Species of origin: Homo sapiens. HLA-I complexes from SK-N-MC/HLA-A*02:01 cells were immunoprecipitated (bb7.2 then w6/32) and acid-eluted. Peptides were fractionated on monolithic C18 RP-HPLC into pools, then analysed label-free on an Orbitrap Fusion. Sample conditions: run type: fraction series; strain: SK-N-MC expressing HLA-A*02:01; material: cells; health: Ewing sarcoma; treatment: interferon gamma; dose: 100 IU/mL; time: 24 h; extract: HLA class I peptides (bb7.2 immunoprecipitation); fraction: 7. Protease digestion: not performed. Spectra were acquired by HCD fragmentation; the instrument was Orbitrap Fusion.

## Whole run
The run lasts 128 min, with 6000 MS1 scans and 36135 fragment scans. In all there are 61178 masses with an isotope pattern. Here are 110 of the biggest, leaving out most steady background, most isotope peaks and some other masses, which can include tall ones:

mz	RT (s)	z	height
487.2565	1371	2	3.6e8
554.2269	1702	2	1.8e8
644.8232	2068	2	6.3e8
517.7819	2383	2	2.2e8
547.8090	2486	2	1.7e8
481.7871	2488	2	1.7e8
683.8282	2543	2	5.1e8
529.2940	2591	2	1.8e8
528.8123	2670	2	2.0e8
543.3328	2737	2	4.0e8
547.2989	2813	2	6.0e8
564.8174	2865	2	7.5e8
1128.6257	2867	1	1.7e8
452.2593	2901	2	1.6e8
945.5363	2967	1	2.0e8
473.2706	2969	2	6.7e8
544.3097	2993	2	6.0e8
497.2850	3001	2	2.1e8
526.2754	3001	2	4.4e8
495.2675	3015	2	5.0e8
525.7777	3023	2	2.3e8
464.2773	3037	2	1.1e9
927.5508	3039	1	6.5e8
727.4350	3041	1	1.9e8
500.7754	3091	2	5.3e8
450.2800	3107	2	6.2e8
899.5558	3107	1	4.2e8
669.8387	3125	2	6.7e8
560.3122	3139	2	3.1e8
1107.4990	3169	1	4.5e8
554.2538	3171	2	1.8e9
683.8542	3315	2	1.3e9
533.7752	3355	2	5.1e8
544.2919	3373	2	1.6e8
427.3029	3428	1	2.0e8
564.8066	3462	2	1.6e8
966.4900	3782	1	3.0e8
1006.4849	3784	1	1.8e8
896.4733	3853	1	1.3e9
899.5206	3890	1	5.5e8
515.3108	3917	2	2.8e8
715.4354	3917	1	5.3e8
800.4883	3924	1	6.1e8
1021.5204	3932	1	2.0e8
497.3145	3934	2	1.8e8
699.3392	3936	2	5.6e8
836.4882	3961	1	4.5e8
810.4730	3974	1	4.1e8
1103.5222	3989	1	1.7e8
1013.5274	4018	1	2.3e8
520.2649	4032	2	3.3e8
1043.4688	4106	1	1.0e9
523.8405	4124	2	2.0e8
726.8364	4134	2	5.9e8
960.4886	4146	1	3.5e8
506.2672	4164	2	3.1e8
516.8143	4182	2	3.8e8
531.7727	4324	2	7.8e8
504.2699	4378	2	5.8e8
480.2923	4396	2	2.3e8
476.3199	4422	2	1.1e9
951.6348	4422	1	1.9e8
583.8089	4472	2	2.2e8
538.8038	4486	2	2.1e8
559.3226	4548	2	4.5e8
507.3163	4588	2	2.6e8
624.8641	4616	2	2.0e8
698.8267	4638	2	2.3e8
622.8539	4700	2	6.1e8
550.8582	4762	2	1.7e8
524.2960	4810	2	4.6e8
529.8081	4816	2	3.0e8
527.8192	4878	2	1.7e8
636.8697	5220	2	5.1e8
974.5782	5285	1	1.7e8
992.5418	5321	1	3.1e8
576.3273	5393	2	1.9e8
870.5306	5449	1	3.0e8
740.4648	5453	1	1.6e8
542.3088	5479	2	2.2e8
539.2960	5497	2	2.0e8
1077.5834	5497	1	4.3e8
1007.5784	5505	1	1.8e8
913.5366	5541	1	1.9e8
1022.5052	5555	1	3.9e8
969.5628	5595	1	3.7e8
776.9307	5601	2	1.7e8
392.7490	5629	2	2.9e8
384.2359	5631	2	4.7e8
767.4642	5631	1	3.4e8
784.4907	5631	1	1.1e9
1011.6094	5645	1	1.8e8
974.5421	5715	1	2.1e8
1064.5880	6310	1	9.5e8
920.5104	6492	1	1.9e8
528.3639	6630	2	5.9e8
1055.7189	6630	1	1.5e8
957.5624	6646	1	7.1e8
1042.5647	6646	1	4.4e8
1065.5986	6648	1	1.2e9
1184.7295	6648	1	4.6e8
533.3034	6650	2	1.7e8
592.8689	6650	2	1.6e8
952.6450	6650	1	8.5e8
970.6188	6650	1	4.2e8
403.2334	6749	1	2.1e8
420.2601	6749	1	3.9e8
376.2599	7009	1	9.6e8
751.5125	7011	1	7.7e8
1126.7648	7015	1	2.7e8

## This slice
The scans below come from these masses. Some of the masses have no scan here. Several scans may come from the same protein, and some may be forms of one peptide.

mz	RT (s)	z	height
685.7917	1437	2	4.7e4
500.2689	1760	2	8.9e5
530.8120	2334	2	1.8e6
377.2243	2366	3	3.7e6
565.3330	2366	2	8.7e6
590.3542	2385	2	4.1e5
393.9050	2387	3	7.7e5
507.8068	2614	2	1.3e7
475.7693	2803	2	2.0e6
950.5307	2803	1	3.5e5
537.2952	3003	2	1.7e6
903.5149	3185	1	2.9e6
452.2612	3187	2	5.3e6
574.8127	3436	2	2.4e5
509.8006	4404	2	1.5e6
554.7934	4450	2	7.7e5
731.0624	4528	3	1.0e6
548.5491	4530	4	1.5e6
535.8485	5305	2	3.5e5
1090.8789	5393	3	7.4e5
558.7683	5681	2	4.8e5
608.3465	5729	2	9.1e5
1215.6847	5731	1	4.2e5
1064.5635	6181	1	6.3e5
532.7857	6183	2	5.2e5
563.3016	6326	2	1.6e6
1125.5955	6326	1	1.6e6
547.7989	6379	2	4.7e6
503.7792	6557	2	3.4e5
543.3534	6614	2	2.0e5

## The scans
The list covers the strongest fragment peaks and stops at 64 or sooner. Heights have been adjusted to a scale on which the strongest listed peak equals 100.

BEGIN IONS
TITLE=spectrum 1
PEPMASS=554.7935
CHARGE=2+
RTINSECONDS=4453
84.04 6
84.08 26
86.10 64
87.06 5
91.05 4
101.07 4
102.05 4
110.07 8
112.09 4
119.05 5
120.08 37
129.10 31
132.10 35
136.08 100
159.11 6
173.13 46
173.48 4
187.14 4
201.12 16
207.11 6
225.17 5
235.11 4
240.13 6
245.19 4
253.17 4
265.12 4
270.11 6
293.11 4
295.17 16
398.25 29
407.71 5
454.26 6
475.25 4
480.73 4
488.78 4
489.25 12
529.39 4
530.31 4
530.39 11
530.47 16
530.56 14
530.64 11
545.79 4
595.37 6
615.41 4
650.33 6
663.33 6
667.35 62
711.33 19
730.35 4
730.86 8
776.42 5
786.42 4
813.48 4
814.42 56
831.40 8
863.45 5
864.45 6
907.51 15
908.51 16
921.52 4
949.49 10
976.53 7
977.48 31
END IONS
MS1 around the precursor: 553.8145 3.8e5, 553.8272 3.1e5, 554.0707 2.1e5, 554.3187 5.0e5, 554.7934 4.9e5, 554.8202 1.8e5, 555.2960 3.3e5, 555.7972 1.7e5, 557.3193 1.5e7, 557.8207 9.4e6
Interpreted peaks:
* 132.10 = y1 +L
* 295.17 = y2 +Y
* 711.33 = y6
* 398.25 = b3 +RLQ
* 667.35 = b6 +PGD
* 814.42 = b7 +F
* 407.71 = b7++
* 977.48 = b8 +Y
* 489.25 = b8++
* 253.17 = b2-NH3
* 650.33 = b6-NH3
* 480.73 = b8-NH3++
* 786.42 = a7
* 949.49 = a8
* 545.79 = prec-H2O++
* 270.11 = internal PGD
* 84.04 = Q-NH3 immonium
* 86.10 = L/I immonium
* 101.07 = Q immonium
* 112.09 = R-NH3 immonium
* 120.08 = F immonium
* 136.08 = Y immonium
Top hit: RLQPGDFYL
Probability: 98%
Other possibilities: -

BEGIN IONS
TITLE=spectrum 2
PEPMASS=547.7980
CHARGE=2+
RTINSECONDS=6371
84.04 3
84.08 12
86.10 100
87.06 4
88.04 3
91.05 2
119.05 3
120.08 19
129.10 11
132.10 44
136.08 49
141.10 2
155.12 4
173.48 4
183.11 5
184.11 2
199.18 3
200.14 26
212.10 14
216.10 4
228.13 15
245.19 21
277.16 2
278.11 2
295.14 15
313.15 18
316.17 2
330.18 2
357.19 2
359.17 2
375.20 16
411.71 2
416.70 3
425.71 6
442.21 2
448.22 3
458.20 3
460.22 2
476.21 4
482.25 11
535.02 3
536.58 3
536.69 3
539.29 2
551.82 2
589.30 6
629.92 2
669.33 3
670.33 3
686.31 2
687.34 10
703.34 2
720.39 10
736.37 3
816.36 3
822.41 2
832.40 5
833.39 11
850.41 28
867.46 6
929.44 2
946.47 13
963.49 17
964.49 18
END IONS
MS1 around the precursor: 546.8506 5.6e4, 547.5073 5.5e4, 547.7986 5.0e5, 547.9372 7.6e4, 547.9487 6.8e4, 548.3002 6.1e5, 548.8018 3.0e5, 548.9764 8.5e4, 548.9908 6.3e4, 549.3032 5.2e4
Interpreted peaks:
* 132.10 = y1 +I
* 245.19 = y2 +L
* 720.39 = y6
* 867.46 = y7 +F
* 228.13 = b2 +NL
* 375.20 = b3 +F
* 687.34 = b6 +PNT
* 850.41 = b7 +Y
* 963.49 = b8 +L
* 357.19 = b3-H2O
* 669.33 = b6-H2O
* 832.40 = b7-H2O
* 833.39 = b7-NH3
* 946.47 = b8-NH3
* 87.06 = a1
* 200.14 = a2
* 822.41 = a7
* 184.11 = internal PN-CO
* 212.10 = internal PN
* 216.10 = internal NT
* 277.16 = internal YL
* 295.14 = internal PNT-H2O
* 313.15 = internal PNT
* 359.17 = internal FPN
* 460.22 = internal FPNT
* 476.21 = internal PNTY
* 589.30 = internal PNTYL
* 86.10 = L/I immonium
* 120.08 = F immonium
* 136.08 = Y immonium
* 964.49 = b8 13C
Top hit: NLFPNTYLI
Probability: 90%
Other possibilities: -

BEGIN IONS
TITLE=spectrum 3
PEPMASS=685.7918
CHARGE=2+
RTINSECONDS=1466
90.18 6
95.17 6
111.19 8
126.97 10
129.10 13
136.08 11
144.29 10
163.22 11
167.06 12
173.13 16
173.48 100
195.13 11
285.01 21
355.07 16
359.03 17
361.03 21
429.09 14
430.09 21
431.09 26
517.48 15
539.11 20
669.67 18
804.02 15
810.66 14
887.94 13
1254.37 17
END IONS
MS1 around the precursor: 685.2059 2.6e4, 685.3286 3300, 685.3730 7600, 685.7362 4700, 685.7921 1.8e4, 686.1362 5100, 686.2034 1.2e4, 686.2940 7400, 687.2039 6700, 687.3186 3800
Interpreted peaks: no assignments
Top hit: no reliable match

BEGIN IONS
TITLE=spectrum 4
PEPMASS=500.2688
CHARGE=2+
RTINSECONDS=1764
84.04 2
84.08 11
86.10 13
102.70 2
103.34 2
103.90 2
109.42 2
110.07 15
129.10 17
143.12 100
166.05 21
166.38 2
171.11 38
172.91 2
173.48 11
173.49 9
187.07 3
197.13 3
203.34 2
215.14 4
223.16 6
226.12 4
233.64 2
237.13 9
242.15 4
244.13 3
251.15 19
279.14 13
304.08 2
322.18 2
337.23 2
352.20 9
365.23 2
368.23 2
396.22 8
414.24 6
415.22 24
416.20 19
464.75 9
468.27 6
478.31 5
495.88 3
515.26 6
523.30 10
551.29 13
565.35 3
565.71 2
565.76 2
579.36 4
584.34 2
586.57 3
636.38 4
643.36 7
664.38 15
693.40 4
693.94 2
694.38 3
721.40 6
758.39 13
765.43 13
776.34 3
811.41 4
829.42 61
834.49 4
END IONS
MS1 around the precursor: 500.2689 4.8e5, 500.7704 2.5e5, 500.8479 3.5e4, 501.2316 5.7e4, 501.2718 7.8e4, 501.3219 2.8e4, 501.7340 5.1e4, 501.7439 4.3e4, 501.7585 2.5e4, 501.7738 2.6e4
Interpreted peaks:
* 166.05 = y1 +M(+15.99)
* 279.14 = y2 +L
* 416.20 = y3 +H
* 515.26 = y4 +V
* 643.36 = y5 +K
* 322.18 = y5++
* 758.39 = y6 +D
* 829.42 = y7 +A
* 415.22 = y7++
* 464.75 = y8++ +V
* 171.11 = b2 +AV
* 242.15 = b3 +A
* 584.34 = b6 +DKV
* 721.40 = b7 +H
* 834.49 = b8 +L
* 215.14 = y2-CH4SO
* 579.36 = y5-CH4SO
* 694.38 = y6-CH4SO
* 765.43 = y7-CH4SO
* 811.41 = y7-H2O
* 352.20 = b7-H2O++
* 143.12 = a2
* 693.40 = a7
* 468.27 = prec-CH4SO++
* 187.07 = internal AD
* 223.16 = internal HL-CO
* 237.13 = internal VH
* 244.13 = internal DK
* 251.15 = internal HL
* 365.23 = internal KVH
* 414.24 = internal VADK
* 478.31 = internal KVHL
* 84.08 = K-NH3 immonium
* 86.10 = L/I immonium
* 110.07 = H immonium
Top hit: AVADKVHLM(+15.99)
Probability: 99%
Other possibilities: -

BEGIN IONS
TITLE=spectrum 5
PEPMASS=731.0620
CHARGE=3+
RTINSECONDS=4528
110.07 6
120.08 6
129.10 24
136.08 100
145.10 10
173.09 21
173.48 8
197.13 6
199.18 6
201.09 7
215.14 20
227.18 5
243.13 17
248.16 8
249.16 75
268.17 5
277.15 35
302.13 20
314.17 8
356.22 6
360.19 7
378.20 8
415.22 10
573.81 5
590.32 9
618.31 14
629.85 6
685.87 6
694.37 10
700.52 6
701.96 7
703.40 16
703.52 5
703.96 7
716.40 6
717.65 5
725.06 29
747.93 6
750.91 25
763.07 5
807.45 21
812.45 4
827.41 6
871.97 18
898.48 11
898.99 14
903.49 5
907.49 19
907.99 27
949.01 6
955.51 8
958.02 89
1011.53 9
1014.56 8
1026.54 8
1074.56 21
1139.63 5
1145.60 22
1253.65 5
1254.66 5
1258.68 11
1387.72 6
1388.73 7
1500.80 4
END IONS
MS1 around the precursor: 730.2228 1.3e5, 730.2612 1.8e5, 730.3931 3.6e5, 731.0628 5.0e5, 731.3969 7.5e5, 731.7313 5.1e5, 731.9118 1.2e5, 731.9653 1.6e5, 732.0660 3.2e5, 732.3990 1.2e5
Interpreted peaks:
* 248.16 = y2 +KT
* 903.49 = y8
* 1074.56 = y10 +GN
* 1145.60 = y11 +A
* 1258.68 = y12 +L
* 629.85 = y12++
* 1387.72 = y13 +E
* 694.37 = y13++
* 1500.80 = y14 +L
* 750.91 = y14++
* 807.45 = y15++ +I
* 871.97 = y16++ +E
* 907.49 = y17++ +A
* 958.02 = y18++ +T
* 1014.56 = y19++ +L
* 277.15 = b2 +YL
* 378.20 = b3 +T
* 898.99 = y17-NH3++
* 949.01 = y18-H2O++
* 360.19 = b3-H2O
* 249.16 = a2
* 725.06 = prec-H2O+++
* 145.10 = internal TA-CO
* 173.09 = internal TA
* 197.13 = internal LT-H2O
* 199.18 = internal IL-CO
* 201.09 = internal AE
* 215.14 = internal LT
* 227.18 = internal IL
* 243.13 = internal EI
* 302.13 = internal TAE
* 314.17 = internal AEI
* 356.22 = internal EIL
* 415.22 = internal LTAE
* 136.08 = Y immonium
* 907.99 = y17++ 13C
* 1388.73 = y13 13C
Top hit: YLTAEILELAGNAARDNKKT
Probability: 99%
Other possibilities: -

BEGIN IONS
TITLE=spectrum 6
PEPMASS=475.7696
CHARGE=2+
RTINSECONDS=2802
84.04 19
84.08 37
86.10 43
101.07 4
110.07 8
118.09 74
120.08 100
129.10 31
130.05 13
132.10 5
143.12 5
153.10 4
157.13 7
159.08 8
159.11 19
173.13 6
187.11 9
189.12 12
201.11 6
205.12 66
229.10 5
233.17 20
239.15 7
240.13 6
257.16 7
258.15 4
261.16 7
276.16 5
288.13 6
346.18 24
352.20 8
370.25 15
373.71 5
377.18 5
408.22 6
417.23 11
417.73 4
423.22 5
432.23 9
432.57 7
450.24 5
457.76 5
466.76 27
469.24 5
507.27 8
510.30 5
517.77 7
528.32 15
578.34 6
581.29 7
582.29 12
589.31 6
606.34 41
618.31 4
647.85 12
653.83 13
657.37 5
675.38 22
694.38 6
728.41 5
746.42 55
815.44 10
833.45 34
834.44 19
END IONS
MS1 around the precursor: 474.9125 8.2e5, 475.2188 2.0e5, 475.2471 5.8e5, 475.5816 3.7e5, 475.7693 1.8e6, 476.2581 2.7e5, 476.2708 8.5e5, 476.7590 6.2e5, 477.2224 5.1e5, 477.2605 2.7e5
Interpreted peaks:
* 118.09 = y1 +V
* 205.12 = y2 +S
* 276.16 = y3 +A
* 423.22 = y4 +F
* 581.29 = y6 +GT
* 694.38 = y7 +I
* 257.16 = b2 +KQ
* 370.25 = b3 +I
* 528.32 = b5 +GT
* 675.38 = b6 +F
* 746.42 = b7 +A
* 373.71 = b7++
* 833.45 = b8 +S
* 417.23 = b8++
* 187.11 = y2-H2O
* 258.15 = y3-H2O
* 239.15 = b2-H2O
* 240.13 = b2-NH3
* 510.30 = b5-H2O
* 657.37 = b6-H2O
* 728.41 = b7-H2O
* 815.44 = b8-H2O
* 408.22 = b8-H2O++
* 466.76 = prec-H2O++
* 159.08 = internal GT
* 377.18 = internal GTFA
* 84.04 = Q-NH3 immonium
* 84.08 = K-NH3 immonium
* 86.10 = L/I immonium
* 101.07 = Q immonium
* 120.08 = F immonium
Top hit: KQIGTFASV
Probability: 99%
Other possibilities: -

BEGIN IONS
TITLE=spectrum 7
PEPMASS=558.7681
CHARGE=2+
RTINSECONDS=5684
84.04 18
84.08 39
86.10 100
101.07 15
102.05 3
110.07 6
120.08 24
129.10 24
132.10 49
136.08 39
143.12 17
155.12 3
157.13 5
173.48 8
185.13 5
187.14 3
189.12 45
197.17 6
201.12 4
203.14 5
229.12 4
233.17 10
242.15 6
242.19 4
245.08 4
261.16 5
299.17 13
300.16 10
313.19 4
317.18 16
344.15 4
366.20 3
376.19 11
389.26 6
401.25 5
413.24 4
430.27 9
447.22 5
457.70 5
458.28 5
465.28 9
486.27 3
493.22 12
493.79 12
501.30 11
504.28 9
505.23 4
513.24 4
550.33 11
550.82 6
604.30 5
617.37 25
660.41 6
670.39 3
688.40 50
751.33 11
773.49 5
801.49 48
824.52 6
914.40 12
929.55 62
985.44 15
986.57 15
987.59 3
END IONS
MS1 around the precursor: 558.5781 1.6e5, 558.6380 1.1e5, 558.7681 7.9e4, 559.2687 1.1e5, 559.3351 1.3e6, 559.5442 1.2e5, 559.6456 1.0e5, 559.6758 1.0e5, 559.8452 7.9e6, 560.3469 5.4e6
Interpreted peaks:
* 132.10 = y1 +L
* 203.14 = y2 +A
* 366.20 = y3 +Y
* 513.24 = y4 +M(+15.99)
* 261.16 = b2 +FL
* 376.19 = b3 +D
* 505.23 = b4 +E
* 604.30 = b5 +V
* 751.33 = b6 +M(+15.99)
* 914.40 = b7 +Y
* 985.44 = b8 +A
* 185.13 = y2-H2O
* 233.17 = a2
* 344.15 = internal DEV
* 84.04 = E-H2O immonium
* 86.10 = L/I immonium
* 102.05 = E immonium
* 120.08 = F immonium
* 136.08 = Y immonium
Top hit: FLDEVM(+15.99)YAL
Probability: 99%
Other possibilities: -
Probably co-isolated: KLFDLALQGL, 2+, precursor 559.33. Ions: y2 189.12, b2 242.19, y3 317.18, b3 389.26, y4 430.27, y5 501.30, b4 504.28, b5 617.37, b6 688.40, b7 801.49, b8 929.55, b9 986.57

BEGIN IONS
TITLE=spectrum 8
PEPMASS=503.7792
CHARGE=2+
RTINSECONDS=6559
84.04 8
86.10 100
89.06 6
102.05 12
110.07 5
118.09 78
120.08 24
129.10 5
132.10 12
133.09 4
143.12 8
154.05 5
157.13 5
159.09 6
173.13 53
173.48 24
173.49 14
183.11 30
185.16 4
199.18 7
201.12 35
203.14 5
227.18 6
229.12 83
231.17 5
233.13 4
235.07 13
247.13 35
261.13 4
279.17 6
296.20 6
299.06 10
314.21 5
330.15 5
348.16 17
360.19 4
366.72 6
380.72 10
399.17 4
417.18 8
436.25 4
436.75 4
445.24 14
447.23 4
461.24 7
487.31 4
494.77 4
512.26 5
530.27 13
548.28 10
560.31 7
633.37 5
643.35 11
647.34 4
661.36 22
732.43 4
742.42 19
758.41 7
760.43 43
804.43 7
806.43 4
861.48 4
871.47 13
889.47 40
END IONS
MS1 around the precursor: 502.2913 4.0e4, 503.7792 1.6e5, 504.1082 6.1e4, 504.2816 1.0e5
Interpreted peaks:
* 118.09 = y1 +V
* 247.13 = y2 +E
* 806.43 = y7
* 201.12 = b2 +SL
* 314.21 = b3 +L
* 548.28 = b5 +SM(+15.99)
* 661.36 = b6 +L
* 760.43 = b7 +V
* 889.47 = b8 +E
* 229.12 = y2-H2O
* 183.11 = b2-H2O
* 296.20 = b3-H2O
* 530.27 = b5-H2O
* 643.35 = b6-H2O
* 742.42 = b7-H2O
* 871.47 = b8-H2O
* 173.13 = a2
* 633.37 = a6
* 732.43 = a7
* 861.48 = a8
* 494.77 = prec-H2O++
* 199.18 = internal LL-CO
* 227.18 = internal LL
* 233.13 = internal M(+15.99)L-CO
* 235.07 = internal SM(+15.99)
* 261.13 = internal M(+15.99)L
* 330.15 = internal LSM(+15.99)-H2O
* 348.16 = internal LSM(+15.99)
* 360.19 = internal M(+15.99)LV
* 447.23 = internal SM(+15.99)LV
* 461.24 = internal LLSM(+15.99)
* 84.04 = E-H2O immonium
* 86.10 = L/I immonium
* 102.05 = E immonium
Top hit: SLLSM(+15.99)LVEV
Probability: 98%
Other possibilities: -

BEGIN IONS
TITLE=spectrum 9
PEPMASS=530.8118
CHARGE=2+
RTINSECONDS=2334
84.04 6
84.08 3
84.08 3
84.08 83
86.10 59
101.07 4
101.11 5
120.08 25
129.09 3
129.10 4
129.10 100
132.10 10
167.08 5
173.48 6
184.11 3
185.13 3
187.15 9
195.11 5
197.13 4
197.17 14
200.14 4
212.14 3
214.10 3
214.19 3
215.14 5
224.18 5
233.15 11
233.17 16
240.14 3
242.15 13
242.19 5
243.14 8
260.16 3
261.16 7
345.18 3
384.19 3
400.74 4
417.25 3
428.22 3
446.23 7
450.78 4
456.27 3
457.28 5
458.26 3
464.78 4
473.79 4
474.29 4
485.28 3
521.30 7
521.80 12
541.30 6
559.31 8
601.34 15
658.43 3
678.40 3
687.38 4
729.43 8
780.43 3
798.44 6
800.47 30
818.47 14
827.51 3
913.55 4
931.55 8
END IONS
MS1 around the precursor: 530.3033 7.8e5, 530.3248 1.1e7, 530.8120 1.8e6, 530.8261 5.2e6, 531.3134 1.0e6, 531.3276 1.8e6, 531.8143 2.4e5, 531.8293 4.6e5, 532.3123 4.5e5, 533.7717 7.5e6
Interpreted peaks:
* 132.10 = y1 +L
* 601.34 = y5
* 729.43 = y6 +K
* 913.55 = y8 +LA
* 457.28 = y8++
* 261.16 = b2 +FL
* 800.47 = b7
* 400.74 = b7++
* 243.14 = y2-H2O
* 233.17 = a2
* 521.80 = prec-H2O++
* 84.04 = E-H2O immonium
* 84.08 = K-NH3 immonium
* 86.10 = L/I immonium
* 101.11 = K immonium
* 120.08 = F immonium
Top hit: FLAKSRPEL
Probability: 99%
Other possibilities: -

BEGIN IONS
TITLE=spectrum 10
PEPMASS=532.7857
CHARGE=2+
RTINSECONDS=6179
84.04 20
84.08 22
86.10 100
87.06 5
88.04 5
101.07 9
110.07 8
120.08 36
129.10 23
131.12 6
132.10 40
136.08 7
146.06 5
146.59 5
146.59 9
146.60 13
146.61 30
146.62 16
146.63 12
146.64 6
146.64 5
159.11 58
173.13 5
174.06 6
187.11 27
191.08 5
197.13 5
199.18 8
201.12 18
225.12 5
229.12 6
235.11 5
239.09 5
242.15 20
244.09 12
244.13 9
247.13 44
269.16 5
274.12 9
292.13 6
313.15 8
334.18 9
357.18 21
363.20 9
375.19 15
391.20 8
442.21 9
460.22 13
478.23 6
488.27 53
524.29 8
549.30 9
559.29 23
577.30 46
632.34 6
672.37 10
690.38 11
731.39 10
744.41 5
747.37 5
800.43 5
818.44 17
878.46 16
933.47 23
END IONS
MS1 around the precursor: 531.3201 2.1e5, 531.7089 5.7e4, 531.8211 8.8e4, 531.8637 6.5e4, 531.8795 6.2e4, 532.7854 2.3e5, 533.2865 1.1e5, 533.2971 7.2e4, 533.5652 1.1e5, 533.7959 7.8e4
Interpreted peaks:
* 132.10 = y1 +I
* 247.13 = y2 +D
* 375.19 = y3 +Q
* 488.27 = y4 +L
* 731.39 = y7 +SGV
* 878.46 = y8 +F
* 187.11 = b2 +SV
* 334.18 = b3 +F
* 478.23 = b5 +SG
* 577.30 = b6 +V
* 690.38 = b7 +L
* 818.44 = b8 +Q
* 933.47 = b9 +D
* 229.12 = y2-H2O
* 357.18 = y3-H2O
* 460.22 = b5-H2O
* 559.29 = b6-H2O
* 672.37 = b7-H2O
* 800.43 = b8-H2O
* 159.11 = a2
* 549.30 = a6
* 235.11 = internal FS
* 242.15 = internal LQ
* 244.09 = internal QD
* 244.13 = internal SGV
* 274.12 = internal FSG-H2O
* 292.13 = internal FSG
* 391.20 = internal VFSG
* 84.04 = Q-NH3 immonium
* 86.10 = L/I immonium
* 88.04 = D immonium
* 101.07 = Q immonium
* 120.08 = F immonium
Top hit: SVFSGVLQDI
Probability: 99%
Other possibilities: -

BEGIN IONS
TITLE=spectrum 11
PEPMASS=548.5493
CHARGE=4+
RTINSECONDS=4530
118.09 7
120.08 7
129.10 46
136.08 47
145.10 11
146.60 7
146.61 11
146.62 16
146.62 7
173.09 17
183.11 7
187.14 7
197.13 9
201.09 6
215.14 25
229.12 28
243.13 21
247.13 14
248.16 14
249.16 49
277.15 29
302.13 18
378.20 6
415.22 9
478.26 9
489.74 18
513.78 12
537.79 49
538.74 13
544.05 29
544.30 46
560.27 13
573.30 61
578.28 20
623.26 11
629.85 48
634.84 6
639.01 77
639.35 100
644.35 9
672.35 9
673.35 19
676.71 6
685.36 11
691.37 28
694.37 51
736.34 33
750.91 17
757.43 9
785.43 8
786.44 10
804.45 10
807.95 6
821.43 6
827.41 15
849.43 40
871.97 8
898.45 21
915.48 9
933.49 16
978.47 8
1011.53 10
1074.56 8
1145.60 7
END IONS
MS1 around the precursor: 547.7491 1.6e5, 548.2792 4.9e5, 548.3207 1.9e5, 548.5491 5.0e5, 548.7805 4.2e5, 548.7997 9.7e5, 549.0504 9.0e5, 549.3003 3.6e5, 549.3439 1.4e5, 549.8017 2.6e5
Same neutral mass as scan 5, in a different charge state and at about the same time. Shared peaks include scan 5's b3, y2, y10, y11, y12++, y13++, y14++ and y16++.
Interpreted peaks:
* 248.16 = y2 +KT
* 1074.56 = y10
* 537.79 = y10++
* 1145.60 = y11 +A
* 573.30 = y11++
* 629.85 = y12++ +L
* 694.37 = y13++ +E
* 750.91 = y14++ +L
* 871.97 = y16++ +EI
* 639.01 = y18+++ +TA
* 676.71 = y19+++ +L
* 277.15 = b2 +YL
* 378.20 = b3 +T
* 578.28 = b5 +AE
* 691.37 = b6 +I
* 804.45 = b7 +L
* 933.49 = b8 +E
* 685.36 = y13-H2O++
* 560.27 = b5-H2O
* 673.35 = b6-H2O
* 786.44 = b7-H2O
* 915.48 = b8-H2O
* 249.16 = a2
* 544.05 = prec-H2O++++
* 544.30 = prec-NH3++++
* 145.10 = internal TA-CO
* 173.09 = internal TA
* 187.14 = internal LT-CO
* 197.13 = internal LT-H2O
* 201.09 = internal AE
* 215.14 = internal LT
* 243.13 = internal EI
* 302.13 = internal TAE
* 415.22 = internal LTAE
* 136.08 = Y immonium
* 639.35 = y18+++ 13C
Top hit: YLTAEILELAGNAARDNKKT
Probability: 99%
Other possibilities: -

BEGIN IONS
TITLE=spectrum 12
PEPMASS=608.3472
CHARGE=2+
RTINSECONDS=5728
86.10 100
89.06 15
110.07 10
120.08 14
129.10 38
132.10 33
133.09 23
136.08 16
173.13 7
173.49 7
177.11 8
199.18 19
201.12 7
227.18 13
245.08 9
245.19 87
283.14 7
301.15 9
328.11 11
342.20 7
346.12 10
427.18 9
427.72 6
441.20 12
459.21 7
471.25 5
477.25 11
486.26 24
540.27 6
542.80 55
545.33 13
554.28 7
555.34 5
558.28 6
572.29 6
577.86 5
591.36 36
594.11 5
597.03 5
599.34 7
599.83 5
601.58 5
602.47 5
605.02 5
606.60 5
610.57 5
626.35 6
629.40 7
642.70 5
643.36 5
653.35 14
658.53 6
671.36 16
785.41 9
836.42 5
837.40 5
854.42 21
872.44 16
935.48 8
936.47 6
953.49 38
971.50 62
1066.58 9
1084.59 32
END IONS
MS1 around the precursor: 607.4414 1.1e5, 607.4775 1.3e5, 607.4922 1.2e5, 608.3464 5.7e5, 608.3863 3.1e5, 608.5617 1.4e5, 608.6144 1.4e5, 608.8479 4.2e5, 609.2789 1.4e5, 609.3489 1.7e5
Interpreted peaks:
* 132.10 = y1 +L
* 245.19 = y2 +L
* 545.33 = y5 +NSV
* 227.18 = b2 +IL
* 342.20 = b3 +D
* 471.25 = b4 +E
* 572.29 = b5 +T
* 671.36 = b6 +V
* 785.41 = b7 +N
* 872.44 = b8 +S
* 971.50 = b9 +V
* 1084.59 = b10 +L
* 554.28 = b5-H2O
* 653.35 = b6-H2O
* 854.42 = b8-H2O
* 953.49 = b9-H2O
* 1066.58 = b10-H2O
* 199.18 = a2
* 599.34 = prec-H2O++
* 599.83 = prec-NH3++
* 173.13 = internal TV-CO
* 201.12 = internal TV
* 245.08 = internal DE
* 283.14 = internal VNS-H2O
* 301.15 = internal VNS
* 328.11 = internal DET-H2O
* 346.12 = internal DET
* 459.21 = internal LDET
* 86.10 = L/I immonium
Top hit: ILDETVNSVLL
Probability: 99%
Other possibilities: -

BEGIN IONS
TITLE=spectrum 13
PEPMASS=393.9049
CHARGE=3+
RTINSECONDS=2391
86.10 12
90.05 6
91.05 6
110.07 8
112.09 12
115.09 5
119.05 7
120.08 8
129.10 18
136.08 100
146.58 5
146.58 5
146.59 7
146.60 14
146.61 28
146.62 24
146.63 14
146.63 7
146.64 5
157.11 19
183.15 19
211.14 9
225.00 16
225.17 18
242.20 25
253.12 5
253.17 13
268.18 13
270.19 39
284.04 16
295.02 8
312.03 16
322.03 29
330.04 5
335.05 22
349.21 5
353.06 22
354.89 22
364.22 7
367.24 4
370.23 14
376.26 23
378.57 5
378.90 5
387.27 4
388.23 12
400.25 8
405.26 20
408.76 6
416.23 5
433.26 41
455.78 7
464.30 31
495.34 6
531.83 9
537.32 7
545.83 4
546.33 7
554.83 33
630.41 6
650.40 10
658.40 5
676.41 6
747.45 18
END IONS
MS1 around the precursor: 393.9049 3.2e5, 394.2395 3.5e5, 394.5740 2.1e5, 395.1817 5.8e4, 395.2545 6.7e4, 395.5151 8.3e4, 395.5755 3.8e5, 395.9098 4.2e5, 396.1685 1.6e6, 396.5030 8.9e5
Interpreted peaks:
* 90.05 = y1 +A
* 253.12 = y2 +Y
* 537.32 = y4 +RK
* 650.40 = y5 +L
* 747.45 = y6 +P
* 270.19 = b2 +RL
* 433.26 = b3 +Y
* 400.25 = b6++ +PLR
* 464.30 = b7++ +K
* 545.83 = b8++ +Y
* 253.17 = b2-NH3
* 416.23 = b3-NH3
* 455.78 = b7-NH3++
* 242.20 = a2
* 405.26 = a3
* 388.23 = prec-NH3+++
* 367.24 = internal PLR
* 495.34 = internal PLRK
* 658.40 = internal PLRKY
* 86.10 = L/I immonium
* 112.09 = R-NH3 immonium
* 136.08 = Y immonium
Top hit: RLYPLRKYA
Probability: 99%
Other possibilities: -

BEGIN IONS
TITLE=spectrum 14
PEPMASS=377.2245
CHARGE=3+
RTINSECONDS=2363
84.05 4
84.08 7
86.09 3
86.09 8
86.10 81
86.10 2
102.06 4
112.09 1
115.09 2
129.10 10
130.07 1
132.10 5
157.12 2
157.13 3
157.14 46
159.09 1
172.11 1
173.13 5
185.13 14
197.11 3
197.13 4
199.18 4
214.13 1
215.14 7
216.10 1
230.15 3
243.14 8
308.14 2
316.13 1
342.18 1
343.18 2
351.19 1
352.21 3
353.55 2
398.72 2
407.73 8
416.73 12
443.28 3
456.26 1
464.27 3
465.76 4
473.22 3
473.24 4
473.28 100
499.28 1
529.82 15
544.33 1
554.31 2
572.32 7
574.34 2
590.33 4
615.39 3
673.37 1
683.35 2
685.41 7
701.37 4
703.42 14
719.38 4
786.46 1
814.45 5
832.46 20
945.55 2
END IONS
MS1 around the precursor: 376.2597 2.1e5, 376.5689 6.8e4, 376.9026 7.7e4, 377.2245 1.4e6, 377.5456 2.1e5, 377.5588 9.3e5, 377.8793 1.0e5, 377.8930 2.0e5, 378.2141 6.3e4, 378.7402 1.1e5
Interpreted peaks:
* 132.10 = y1 +L
* 703.42 = y6
* 352.21 = y6++
* 832.46 = y7 +E
* 416.73 = y7++
* 945.55 = y8 +L
* 473.28 = y8++
* 529.82 = y9++ +L
* 353.55 = y9+++
* 185.13 = b2 +AL
* 243.14 = y2-H2O
* 685.41 = y6-H2O
* 814.45 = y7-H2O
* 407.73 = y7-H2O++
* 464.27 = y8-H2O++
* 157.14 = a2
* 214.13 = internal GR
* 230.15 = internal TK
* 343.18 = internal EGR
* 443.28 = internal GRTK
* 456.26 = internal LEGR
* 84.05 = E-H2O immonium
* 84.08 = K-NH3 immonium
* 86.10 = L/I immonium
* 102.06 = E immonium
* 112.09 = R-NH3 immonium
Top hit: ALLEGRTKEL
Probability: 99%
Other possibilities: -

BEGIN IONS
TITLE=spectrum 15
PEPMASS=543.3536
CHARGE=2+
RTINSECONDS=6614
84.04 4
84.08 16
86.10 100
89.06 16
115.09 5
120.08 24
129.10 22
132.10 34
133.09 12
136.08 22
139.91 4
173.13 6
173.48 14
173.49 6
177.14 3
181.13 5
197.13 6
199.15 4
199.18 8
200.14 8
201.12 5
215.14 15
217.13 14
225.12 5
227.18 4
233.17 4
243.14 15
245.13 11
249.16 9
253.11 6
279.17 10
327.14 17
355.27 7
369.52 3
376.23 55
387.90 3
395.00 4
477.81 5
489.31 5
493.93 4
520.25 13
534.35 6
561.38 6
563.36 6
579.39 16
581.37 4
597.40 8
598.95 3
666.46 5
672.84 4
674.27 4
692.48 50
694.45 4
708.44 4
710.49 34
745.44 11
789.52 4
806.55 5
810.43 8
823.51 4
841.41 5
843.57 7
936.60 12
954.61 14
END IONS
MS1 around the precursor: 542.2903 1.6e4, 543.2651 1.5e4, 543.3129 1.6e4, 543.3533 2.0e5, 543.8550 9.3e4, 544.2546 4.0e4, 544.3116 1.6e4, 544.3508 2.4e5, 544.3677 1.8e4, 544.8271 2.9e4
Interpreted peaks:
* 132.10 = y1 +L
* 279.17 = y2 +F
* 376.23 = y3 +P
* 489.31 = y4 +I
* 843.57 = y7 +LKL
* 243.14 = b2 +EL
* 597.40 = b5 +LKL
* 710.49 = b6 +I
* 954.61 = b8 +PF
* 477.81 = b8++
* 225.12 = b2-H2O
* 579.39 = b5-H2O
* 692.48 = b6-H2O
* 789.52 = b7-H2O
* 936.60 = b8-H2O
* 215.14 = a2
* 534.35 = prec-H2O++
* 199.18 = internal LL-CO
* 217.13 = internal PF-CO
* 227.18 = internal LL
* 245.13 = internal PF
* 355.27 = internal LLK
* 84.04 = E-H2O immonium
* 84.08 = K-NH3 immonium
* 86.10 = L/I immonium
* 120.08 = F immonium
Top hit: ELLKLIPFL
Probability: 99%
Other possibilities: -

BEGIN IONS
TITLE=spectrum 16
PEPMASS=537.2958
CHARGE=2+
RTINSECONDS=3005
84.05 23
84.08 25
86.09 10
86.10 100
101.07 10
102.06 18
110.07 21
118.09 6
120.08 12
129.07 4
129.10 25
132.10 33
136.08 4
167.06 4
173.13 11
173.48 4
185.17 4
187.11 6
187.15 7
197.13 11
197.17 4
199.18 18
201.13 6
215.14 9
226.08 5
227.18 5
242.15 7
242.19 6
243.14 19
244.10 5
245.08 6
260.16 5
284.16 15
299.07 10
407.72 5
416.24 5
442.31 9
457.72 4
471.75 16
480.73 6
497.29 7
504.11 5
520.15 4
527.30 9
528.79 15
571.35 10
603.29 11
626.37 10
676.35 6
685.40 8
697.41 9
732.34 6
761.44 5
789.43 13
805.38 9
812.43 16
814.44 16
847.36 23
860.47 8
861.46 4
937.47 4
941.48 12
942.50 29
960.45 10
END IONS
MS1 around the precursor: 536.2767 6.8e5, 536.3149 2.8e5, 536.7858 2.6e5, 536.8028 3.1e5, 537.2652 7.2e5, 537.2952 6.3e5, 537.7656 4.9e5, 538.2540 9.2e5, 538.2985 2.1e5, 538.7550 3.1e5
Interpreted peaks:
* 132.10 = y1 +L
* 260.16 = y2 +Q
* 242.19 = b2 +KI
* 442.31 = b4 +SI
* 571.35 = b5 +E
* 685.40 = b6 +N
* 814.44 = b7 +E
* 407.72 = b7++
* 942.50 = b8 +Q
* 471.75 = b8++
* 242.15 = y2-H2O
* 243.14 = y2-NH3
* 528.79 = prec-NH3++
* 84.05 = E-H2O immonium
* 84.08 = K-NH3 immonium
* 86.10 = L/I immonium
* 101.07 = Q immonium
* 102.06 = E immonium
Top hit: KISIENEQL
Probability: 99%
Other possibilities: -

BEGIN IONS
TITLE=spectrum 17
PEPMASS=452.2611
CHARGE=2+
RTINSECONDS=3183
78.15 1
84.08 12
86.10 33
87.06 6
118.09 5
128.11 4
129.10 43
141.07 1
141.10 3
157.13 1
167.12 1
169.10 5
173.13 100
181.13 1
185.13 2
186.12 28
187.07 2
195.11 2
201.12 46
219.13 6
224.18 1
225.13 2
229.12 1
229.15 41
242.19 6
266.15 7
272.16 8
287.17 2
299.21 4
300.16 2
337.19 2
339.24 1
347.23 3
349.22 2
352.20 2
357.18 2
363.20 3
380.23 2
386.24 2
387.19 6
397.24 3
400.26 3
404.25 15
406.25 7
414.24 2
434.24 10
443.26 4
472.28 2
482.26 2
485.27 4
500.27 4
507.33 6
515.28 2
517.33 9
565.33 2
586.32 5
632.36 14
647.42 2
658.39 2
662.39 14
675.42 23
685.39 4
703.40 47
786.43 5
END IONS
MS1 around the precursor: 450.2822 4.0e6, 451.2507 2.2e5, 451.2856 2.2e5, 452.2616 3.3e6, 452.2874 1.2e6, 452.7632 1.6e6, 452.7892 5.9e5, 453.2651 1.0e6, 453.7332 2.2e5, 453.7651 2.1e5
Interpreted peaks:
* 118.09 = y1 +V
* 219.13 = y2 +T
* 347.23 = y3 +K
* 404.25 = y4 +G
* 517.33 = y5 +I
* 632.36 = y6 +D
* 703.40 = y7 +A
* 352.20 = y7++
* 201.12 = b2 +SL
* 272.16 = b3 +A
* 387.19 = b4 +D
* 500.27 = b5 +I
* 685.39 = b7 +GK
* 786.43 = b8 +T
* 386.24 = y4-H2O
* 482.26 = b5-H2O
* 173.13 = a2
* 472.28 = a5
* 443.26 = prec-H2O++
* 157.13 = internal LA-CO
* 185.13 = internal LA
* 186.12 = internal GK
* 187.07 = internal AD
* 229.12 = internal DI
* 287.17 = internal GKT
* 299.21 = internal IGK
* 300.16 = internal LAD
* 357.18 = internal ADIG
* 400.26 = internal IGKT
* 414.24 = internal DIGK
* 84.08 = K-NH3 immonium
* 86.10 = L/I immonium
Top hit: SLADIGKTV
Probability: 99%
Other possibilities: -
Probably co-isolated: KLPPAPAPL, 2+, precursor 452.29. Ions: y2 229.15, b2 242.19, b3 339.24, y4 397.24, b5 507.33, y6 565.33, y7 662.39, b7 675.42

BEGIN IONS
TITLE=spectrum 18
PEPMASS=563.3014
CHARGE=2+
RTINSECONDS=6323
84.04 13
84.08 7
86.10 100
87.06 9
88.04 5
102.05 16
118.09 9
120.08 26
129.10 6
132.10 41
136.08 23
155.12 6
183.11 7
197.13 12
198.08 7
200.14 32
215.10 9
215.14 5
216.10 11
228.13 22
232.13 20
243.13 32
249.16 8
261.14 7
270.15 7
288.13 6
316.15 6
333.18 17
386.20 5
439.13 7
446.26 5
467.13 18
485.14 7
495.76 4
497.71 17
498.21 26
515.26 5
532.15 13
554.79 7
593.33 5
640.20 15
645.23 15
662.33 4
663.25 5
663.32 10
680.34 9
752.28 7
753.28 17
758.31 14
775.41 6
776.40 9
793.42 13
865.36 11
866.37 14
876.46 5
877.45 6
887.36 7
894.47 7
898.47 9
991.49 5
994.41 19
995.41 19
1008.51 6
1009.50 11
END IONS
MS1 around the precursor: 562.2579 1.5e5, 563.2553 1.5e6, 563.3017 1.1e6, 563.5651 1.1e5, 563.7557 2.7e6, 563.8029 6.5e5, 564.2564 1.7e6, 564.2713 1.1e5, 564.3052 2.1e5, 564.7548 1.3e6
Interpreted peaks:
* 118.09 = y1 +V
* 232.13 = y2 +N
* 333.18 = y3 +T
* 446.26 = y4 +I
* 593.33 = y5 +F
* 898.47 = y8 +GTF
* 228.13 = b2 +NL
* 386.20 = b4 +GT
* 680.34 = b6 +FF
* 793.42 = b7 +I
* 894.47 = b8 +T
* 1008.51 = b9 +N
* 215.10 = y2-NH3
* 316.15 = y3-NH3
* 515.26 = b5-H2O
* 662.33 = b6-H2O
* 663.32 = b6-NH3
* 775.41 = b7-H2O
* 776.40 = b7-NH3
* 876.46 = b8-H2O
* 877.45 = b8-NH3
* 991.49 = b9-NH3
* 87.06 = a1
* 200.14 = a2
* 554.79 = prec-NH3++
* 197.13 = internal IT-H2O
* 215.14 = internal IT
* 216.10 = internal TN
* 86.10 = L/I immonium
* 120.08 = F immonium
Top hit: NLGTFFITNV
Probability: 99%
Other possibilities: -

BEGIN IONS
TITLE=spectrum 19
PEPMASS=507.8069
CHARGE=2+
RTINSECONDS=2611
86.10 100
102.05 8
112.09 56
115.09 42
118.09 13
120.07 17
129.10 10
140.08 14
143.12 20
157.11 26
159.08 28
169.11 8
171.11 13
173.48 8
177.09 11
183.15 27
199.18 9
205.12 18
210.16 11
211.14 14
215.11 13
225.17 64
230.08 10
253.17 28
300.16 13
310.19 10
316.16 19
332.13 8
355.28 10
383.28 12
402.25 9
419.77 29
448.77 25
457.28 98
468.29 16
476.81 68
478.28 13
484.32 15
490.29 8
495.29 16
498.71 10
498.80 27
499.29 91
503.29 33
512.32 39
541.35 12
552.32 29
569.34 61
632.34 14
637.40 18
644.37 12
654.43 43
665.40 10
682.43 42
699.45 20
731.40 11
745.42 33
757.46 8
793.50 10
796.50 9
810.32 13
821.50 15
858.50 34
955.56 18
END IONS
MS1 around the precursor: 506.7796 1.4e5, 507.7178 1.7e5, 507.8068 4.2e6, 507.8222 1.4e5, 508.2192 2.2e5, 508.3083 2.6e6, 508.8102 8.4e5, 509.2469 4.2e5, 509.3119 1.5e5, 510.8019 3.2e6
Interpreted peaks:
* 120.07 = y1 +T
* 177.09 = y2 +G
* 503.29 = y5 +GLR
* 632.34 = y6 +E
* 745.42 = y7 +L
* 858.50 = y8 +L
* 383.28 = b3 +RLL
* 512.32 = b4 +E
* 569.34 = b5 +G
* 682.43 = b6 +L
* 419.77 = b7++ +R
* 102.05 = y1-H2O
* 159.08 = y2-H2O
* 316.16 = y3-NH3
* 253.17 = b2-NH3
* 495.29 = b4-NH3
* 552.32 = b5-NH3
* 665.40 = b6-NH3
* 821.50 = b7-NH3
* 355.28 = a3
* 484.32 = a4
* 541.35 = a5
* 654.43 = a6
* 498.80 = prec-H2O++
* 499.29 = prec-NH3++
* 143.12 = internal GL-CO
* 171.11 = internal GL
* 300.16 = internal LEG
* 86.10 = L/I immonium
* 112.09 = R-NH3 immonium
Top hit: RLLEGLRGT
Probability: 99%
Other possibilities: -

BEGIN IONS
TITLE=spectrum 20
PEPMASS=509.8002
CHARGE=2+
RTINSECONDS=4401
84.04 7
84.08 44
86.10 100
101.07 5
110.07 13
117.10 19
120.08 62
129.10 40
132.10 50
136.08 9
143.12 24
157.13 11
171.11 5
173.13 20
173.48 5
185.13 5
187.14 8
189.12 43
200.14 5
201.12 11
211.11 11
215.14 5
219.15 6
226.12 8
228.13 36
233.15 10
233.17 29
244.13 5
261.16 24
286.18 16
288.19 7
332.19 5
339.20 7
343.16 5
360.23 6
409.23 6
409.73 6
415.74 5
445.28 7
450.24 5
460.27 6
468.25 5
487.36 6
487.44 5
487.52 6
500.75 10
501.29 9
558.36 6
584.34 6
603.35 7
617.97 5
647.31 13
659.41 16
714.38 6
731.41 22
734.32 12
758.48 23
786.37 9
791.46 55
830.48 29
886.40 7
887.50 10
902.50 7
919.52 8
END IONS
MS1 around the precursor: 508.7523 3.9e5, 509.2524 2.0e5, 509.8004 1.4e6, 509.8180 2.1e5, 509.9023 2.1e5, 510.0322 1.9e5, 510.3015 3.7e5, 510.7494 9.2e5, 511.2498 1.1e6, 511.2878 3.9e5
Interpreted peaks:
* 132.10 = y1 +L
* 189.12 = y2 +G
* 288.19 = y3 +V
* 791.46 = y7
* 919.52 = y8 +Q
* 460.27 = y8++
* 228.13 = b2 +VQ
* 343.16 = b3 +D
* 584.34 = b5 +KL
* 731.41 = b6 +F
* 830.48 = b7 +V
* 415.74 = b7++
* 887.50 = b8 +G
* 171.11 = y2-H2O
* 659.41 = y6-NH3
* 902.50 = y8-NH3
* 211.11 = b2-NH3
* 714.38 = b6-NH3
* 200.14 = a2
* 501.29 = prec-NH3++
* 233.17 = internal LF-CO
* 244.13 = internal DK
* 261.16 = internal LF
* 360.23 = internal LFV
* 84.04 = Q-NH3 immonium
* 84.08 = K-NH3 immonium
* 86.10 = L/I immonium
* 101.07 = Q immonium
* 120.08 = F immonium
Top hit: VQDKLFVGL
Probability: 99%
Other possibilities: -

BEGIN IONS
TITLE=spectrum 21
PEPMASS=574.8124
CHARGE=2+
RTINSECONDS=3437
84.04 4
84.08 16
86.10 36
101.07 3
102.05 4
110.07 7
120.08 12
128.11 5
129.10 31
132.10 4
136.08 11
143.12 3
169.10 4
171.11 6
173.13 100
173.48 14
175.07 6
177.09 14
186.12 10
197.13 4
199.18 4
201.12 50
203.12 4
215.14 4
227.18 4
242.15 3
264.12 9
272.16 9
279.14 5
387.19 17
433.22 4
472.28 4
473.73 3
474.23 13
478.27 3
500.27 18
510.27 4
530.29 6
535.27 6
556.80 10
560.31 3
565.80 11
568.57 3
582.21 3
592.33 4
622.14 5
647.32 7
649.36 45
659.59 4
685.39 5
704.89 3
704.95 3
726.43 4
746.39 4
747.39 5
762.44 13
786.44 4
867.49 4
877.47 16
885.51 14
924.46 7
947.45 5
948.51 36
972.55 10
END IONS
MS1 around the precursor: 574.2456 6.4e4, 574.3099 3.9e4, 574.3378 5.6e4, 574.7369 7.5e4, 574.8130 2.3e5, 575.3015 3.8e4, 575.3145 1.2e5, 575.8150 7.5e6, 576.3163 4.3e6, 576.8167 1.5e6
Against scan 17, this peptide measures about 245.10 Da heavier. The peaks in common include scan 17's b2, b3, b4, b5, b7 and b8. Shifted by that mass: scan 17's y3 to 592.33 (y6 here), y4 to 649.36 (y7 here), y5 to 762.44 (y8 here), y6 to 877.47 (y9 here), y7 to 948.51 (y10 here).
Interpreted peaks:
* 177.09 = y2 +SA
* 264.12 = y3 +S
* 592.33 = y6 +KTV
* 649.36 = y7 +G
* 762.44 = y8 +I
* 877.47 = y9 +D
* 948.51 = y10 +A
* 201.12 = b2 +SL
* 272.16 = b3 +A
* 387.19 = b4 +D
* 500.27 = b5 +I
* 685.39 = b7 +GK
* 786.44 = b8 +T
* 885.51 = b9 +V
* 972.55 = b10 +S
* 530.29 = b11++ +S
* 867.49 = b9-H2O
* 478.27 = b10-NH3++
* 173.13 = a2
* 472.28 = a5
* 565.80 = prec-H2O++
* 143.12 = internal IG-CO
* 171.11 = internal IG
* 175.07 = internal SS
* 186.12 = internal GK
* 84.08 = K-NH3 immonium
* 86.10 = L/I immonium
Top hit: SLADIGKTVSSA
Probability: 99%
Other possibilities: -

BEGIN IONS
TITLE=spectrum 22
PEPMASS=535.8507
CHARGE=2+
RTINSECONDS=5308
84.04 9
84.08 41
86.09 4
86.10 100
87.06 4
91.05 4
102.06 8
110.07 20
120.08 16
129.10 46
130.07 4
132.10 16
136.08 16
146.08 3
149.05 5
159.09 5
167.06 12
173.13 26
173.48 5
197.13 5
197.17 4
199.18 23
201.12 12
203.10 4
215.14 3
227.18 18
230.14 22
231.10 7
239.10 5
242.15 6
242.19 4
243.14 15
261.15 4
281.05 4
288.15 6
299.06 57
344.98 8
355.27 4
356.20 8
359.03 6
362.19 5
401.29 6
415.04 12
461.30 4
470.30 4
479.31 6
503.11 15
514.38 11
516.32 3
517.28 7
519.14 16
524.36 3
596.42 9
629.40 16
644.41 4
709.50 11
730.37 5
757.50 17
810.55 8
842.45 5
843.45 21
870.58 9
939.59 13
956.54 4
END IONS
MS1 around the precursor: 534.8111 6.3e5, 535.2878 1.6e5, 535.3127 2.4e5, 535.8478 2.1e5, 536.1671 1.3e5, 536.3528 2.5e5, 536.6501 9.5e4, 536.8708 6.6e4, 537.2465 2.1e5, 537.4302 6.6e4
Interpreted peaks:
* 132.10 = y1 +L
* 401.29 = y3 +LR
* 514.38 = y4 +I
* 629.40 = y5 +D
* 757.50 = y6 +K
* 870.58 = y7 +L
* 201.12 = b2 +SL
* 470.30 = b8++
* 173.13 = a2
* 355.27 = internal LLK
* 84.08 = K-NH3 immonium
* 86.10 = L/I immonium
Top hit: SLLKDILRL
Probability: 60%
Other possibilities: LSLKIIRDL (30%); SLLLKQKQL (5%)
Another sequence also explains some of the peaks.

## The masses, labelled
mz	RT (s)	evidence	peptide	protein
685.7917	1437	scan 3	unlabelled	-
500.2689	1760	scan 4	AVADKVHLM(+15.99)	TRIM25
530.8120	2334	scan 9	FLAKSRPEL	TRIM25
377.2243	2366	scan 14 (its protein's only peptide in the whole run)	ALLEGRTKEL	LRPAP1 (rests on one peptide)
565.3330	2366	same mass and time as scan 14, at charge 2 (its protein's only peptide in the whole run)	ALLEGRTKEL	LRPAP1 (rests on one peptide)
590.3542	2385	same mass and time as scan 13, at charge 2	RLYPLRKYA	RPL35
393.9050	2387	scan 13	RLYPLRKYA	RPL35
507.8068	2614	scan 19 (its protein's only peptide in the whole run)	RLLEGLRGT	PNMA6A (rests on one peptide)
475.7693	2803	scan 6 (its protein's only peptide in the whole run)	KQIGTFASV	EIF4E2 (rests on one peptide)
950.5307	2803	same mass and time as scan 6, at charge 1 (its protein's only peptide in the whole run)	KQIGTFASV	EIF4E2 (rests on one peptide)
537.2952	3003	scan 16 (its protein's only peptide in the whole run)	KISIENEQL	TWF1 (rests on one peptide)
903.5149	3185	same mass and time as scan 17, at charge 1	SLADIGKTV	SLC4A4
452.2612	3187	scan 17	SLADIGKTV	SLC4A4
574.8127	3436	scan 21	SLADIGKTVSSA	SLC4A4
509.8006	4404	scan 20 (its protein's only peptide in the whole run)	VQDKLFVGL	KHDC4 (rests on one peptide)
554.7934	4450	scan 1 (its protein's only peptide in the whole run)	RLQPGDFYL	PLEKHG4B (rests on one peptide)
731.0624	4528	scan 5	YLTAEILELAGNAARDNKKT	H2AC7 (or a close relative)
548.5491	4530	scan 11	YLTAEILELAGNAARDNKKT	H2AC7 (or a close relative)
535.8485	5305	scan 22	SLLKDILRL (uncertain)	ZNF547, if the peptide is right
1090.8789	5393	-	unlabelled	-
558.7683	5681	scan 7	FLDEVM(+15.99)YAL	TRPS1
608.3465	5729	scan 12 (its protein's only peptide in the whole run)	ILDETVNSVLL	RANBP6 (rests on one peptide)
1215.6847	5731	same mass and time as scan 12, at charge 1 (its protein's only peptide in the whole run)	ILDETVNSVLL	RANBP6 (rests on one peptide)
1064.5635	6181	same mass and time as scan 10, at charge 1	SVFSGVLQDI	TRPS1
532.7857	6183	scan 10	SVFSGVLQDI	TRPS1
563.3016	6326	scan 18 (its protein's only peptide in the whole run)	NLGTFFITNV	BBS5 (rests on one peptide)
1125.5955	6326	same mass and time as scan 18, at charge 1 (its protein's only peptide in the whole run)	NLGTFFITNV	BBS5 (rests on one peptide)
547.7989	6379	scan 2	NLFPNTYLI	PCYT1A
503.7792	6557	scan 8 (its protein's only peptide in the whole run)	SLLSM(+15.99)LVEV	CPD (rests on one peptide)
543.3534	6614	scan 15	ELLKLIPFL	CTDSPL2

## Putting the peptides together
- Scans 4 and 9: 2 peptides of E3 ubiquitin/ISG15 ligase TRIM25 (TRIM25, Q14258). These scans cover residues 444-452 and 592-600 of its 630 residues.
- Scans 7 and 10: 2 peptides of Zinc finger transcription factor Trps1 (TRPS1, Q9UHF7). These scans cover residues 285-294 and 1224-1232 of its 1281 residues.
- Scans 17 and 21: 2 peptides of Electrogenic sodium bicarbonate cotransporter 1 (SLC4A4, Q9Y6R1). These scans cover residues 223-234 of its 1079 residues.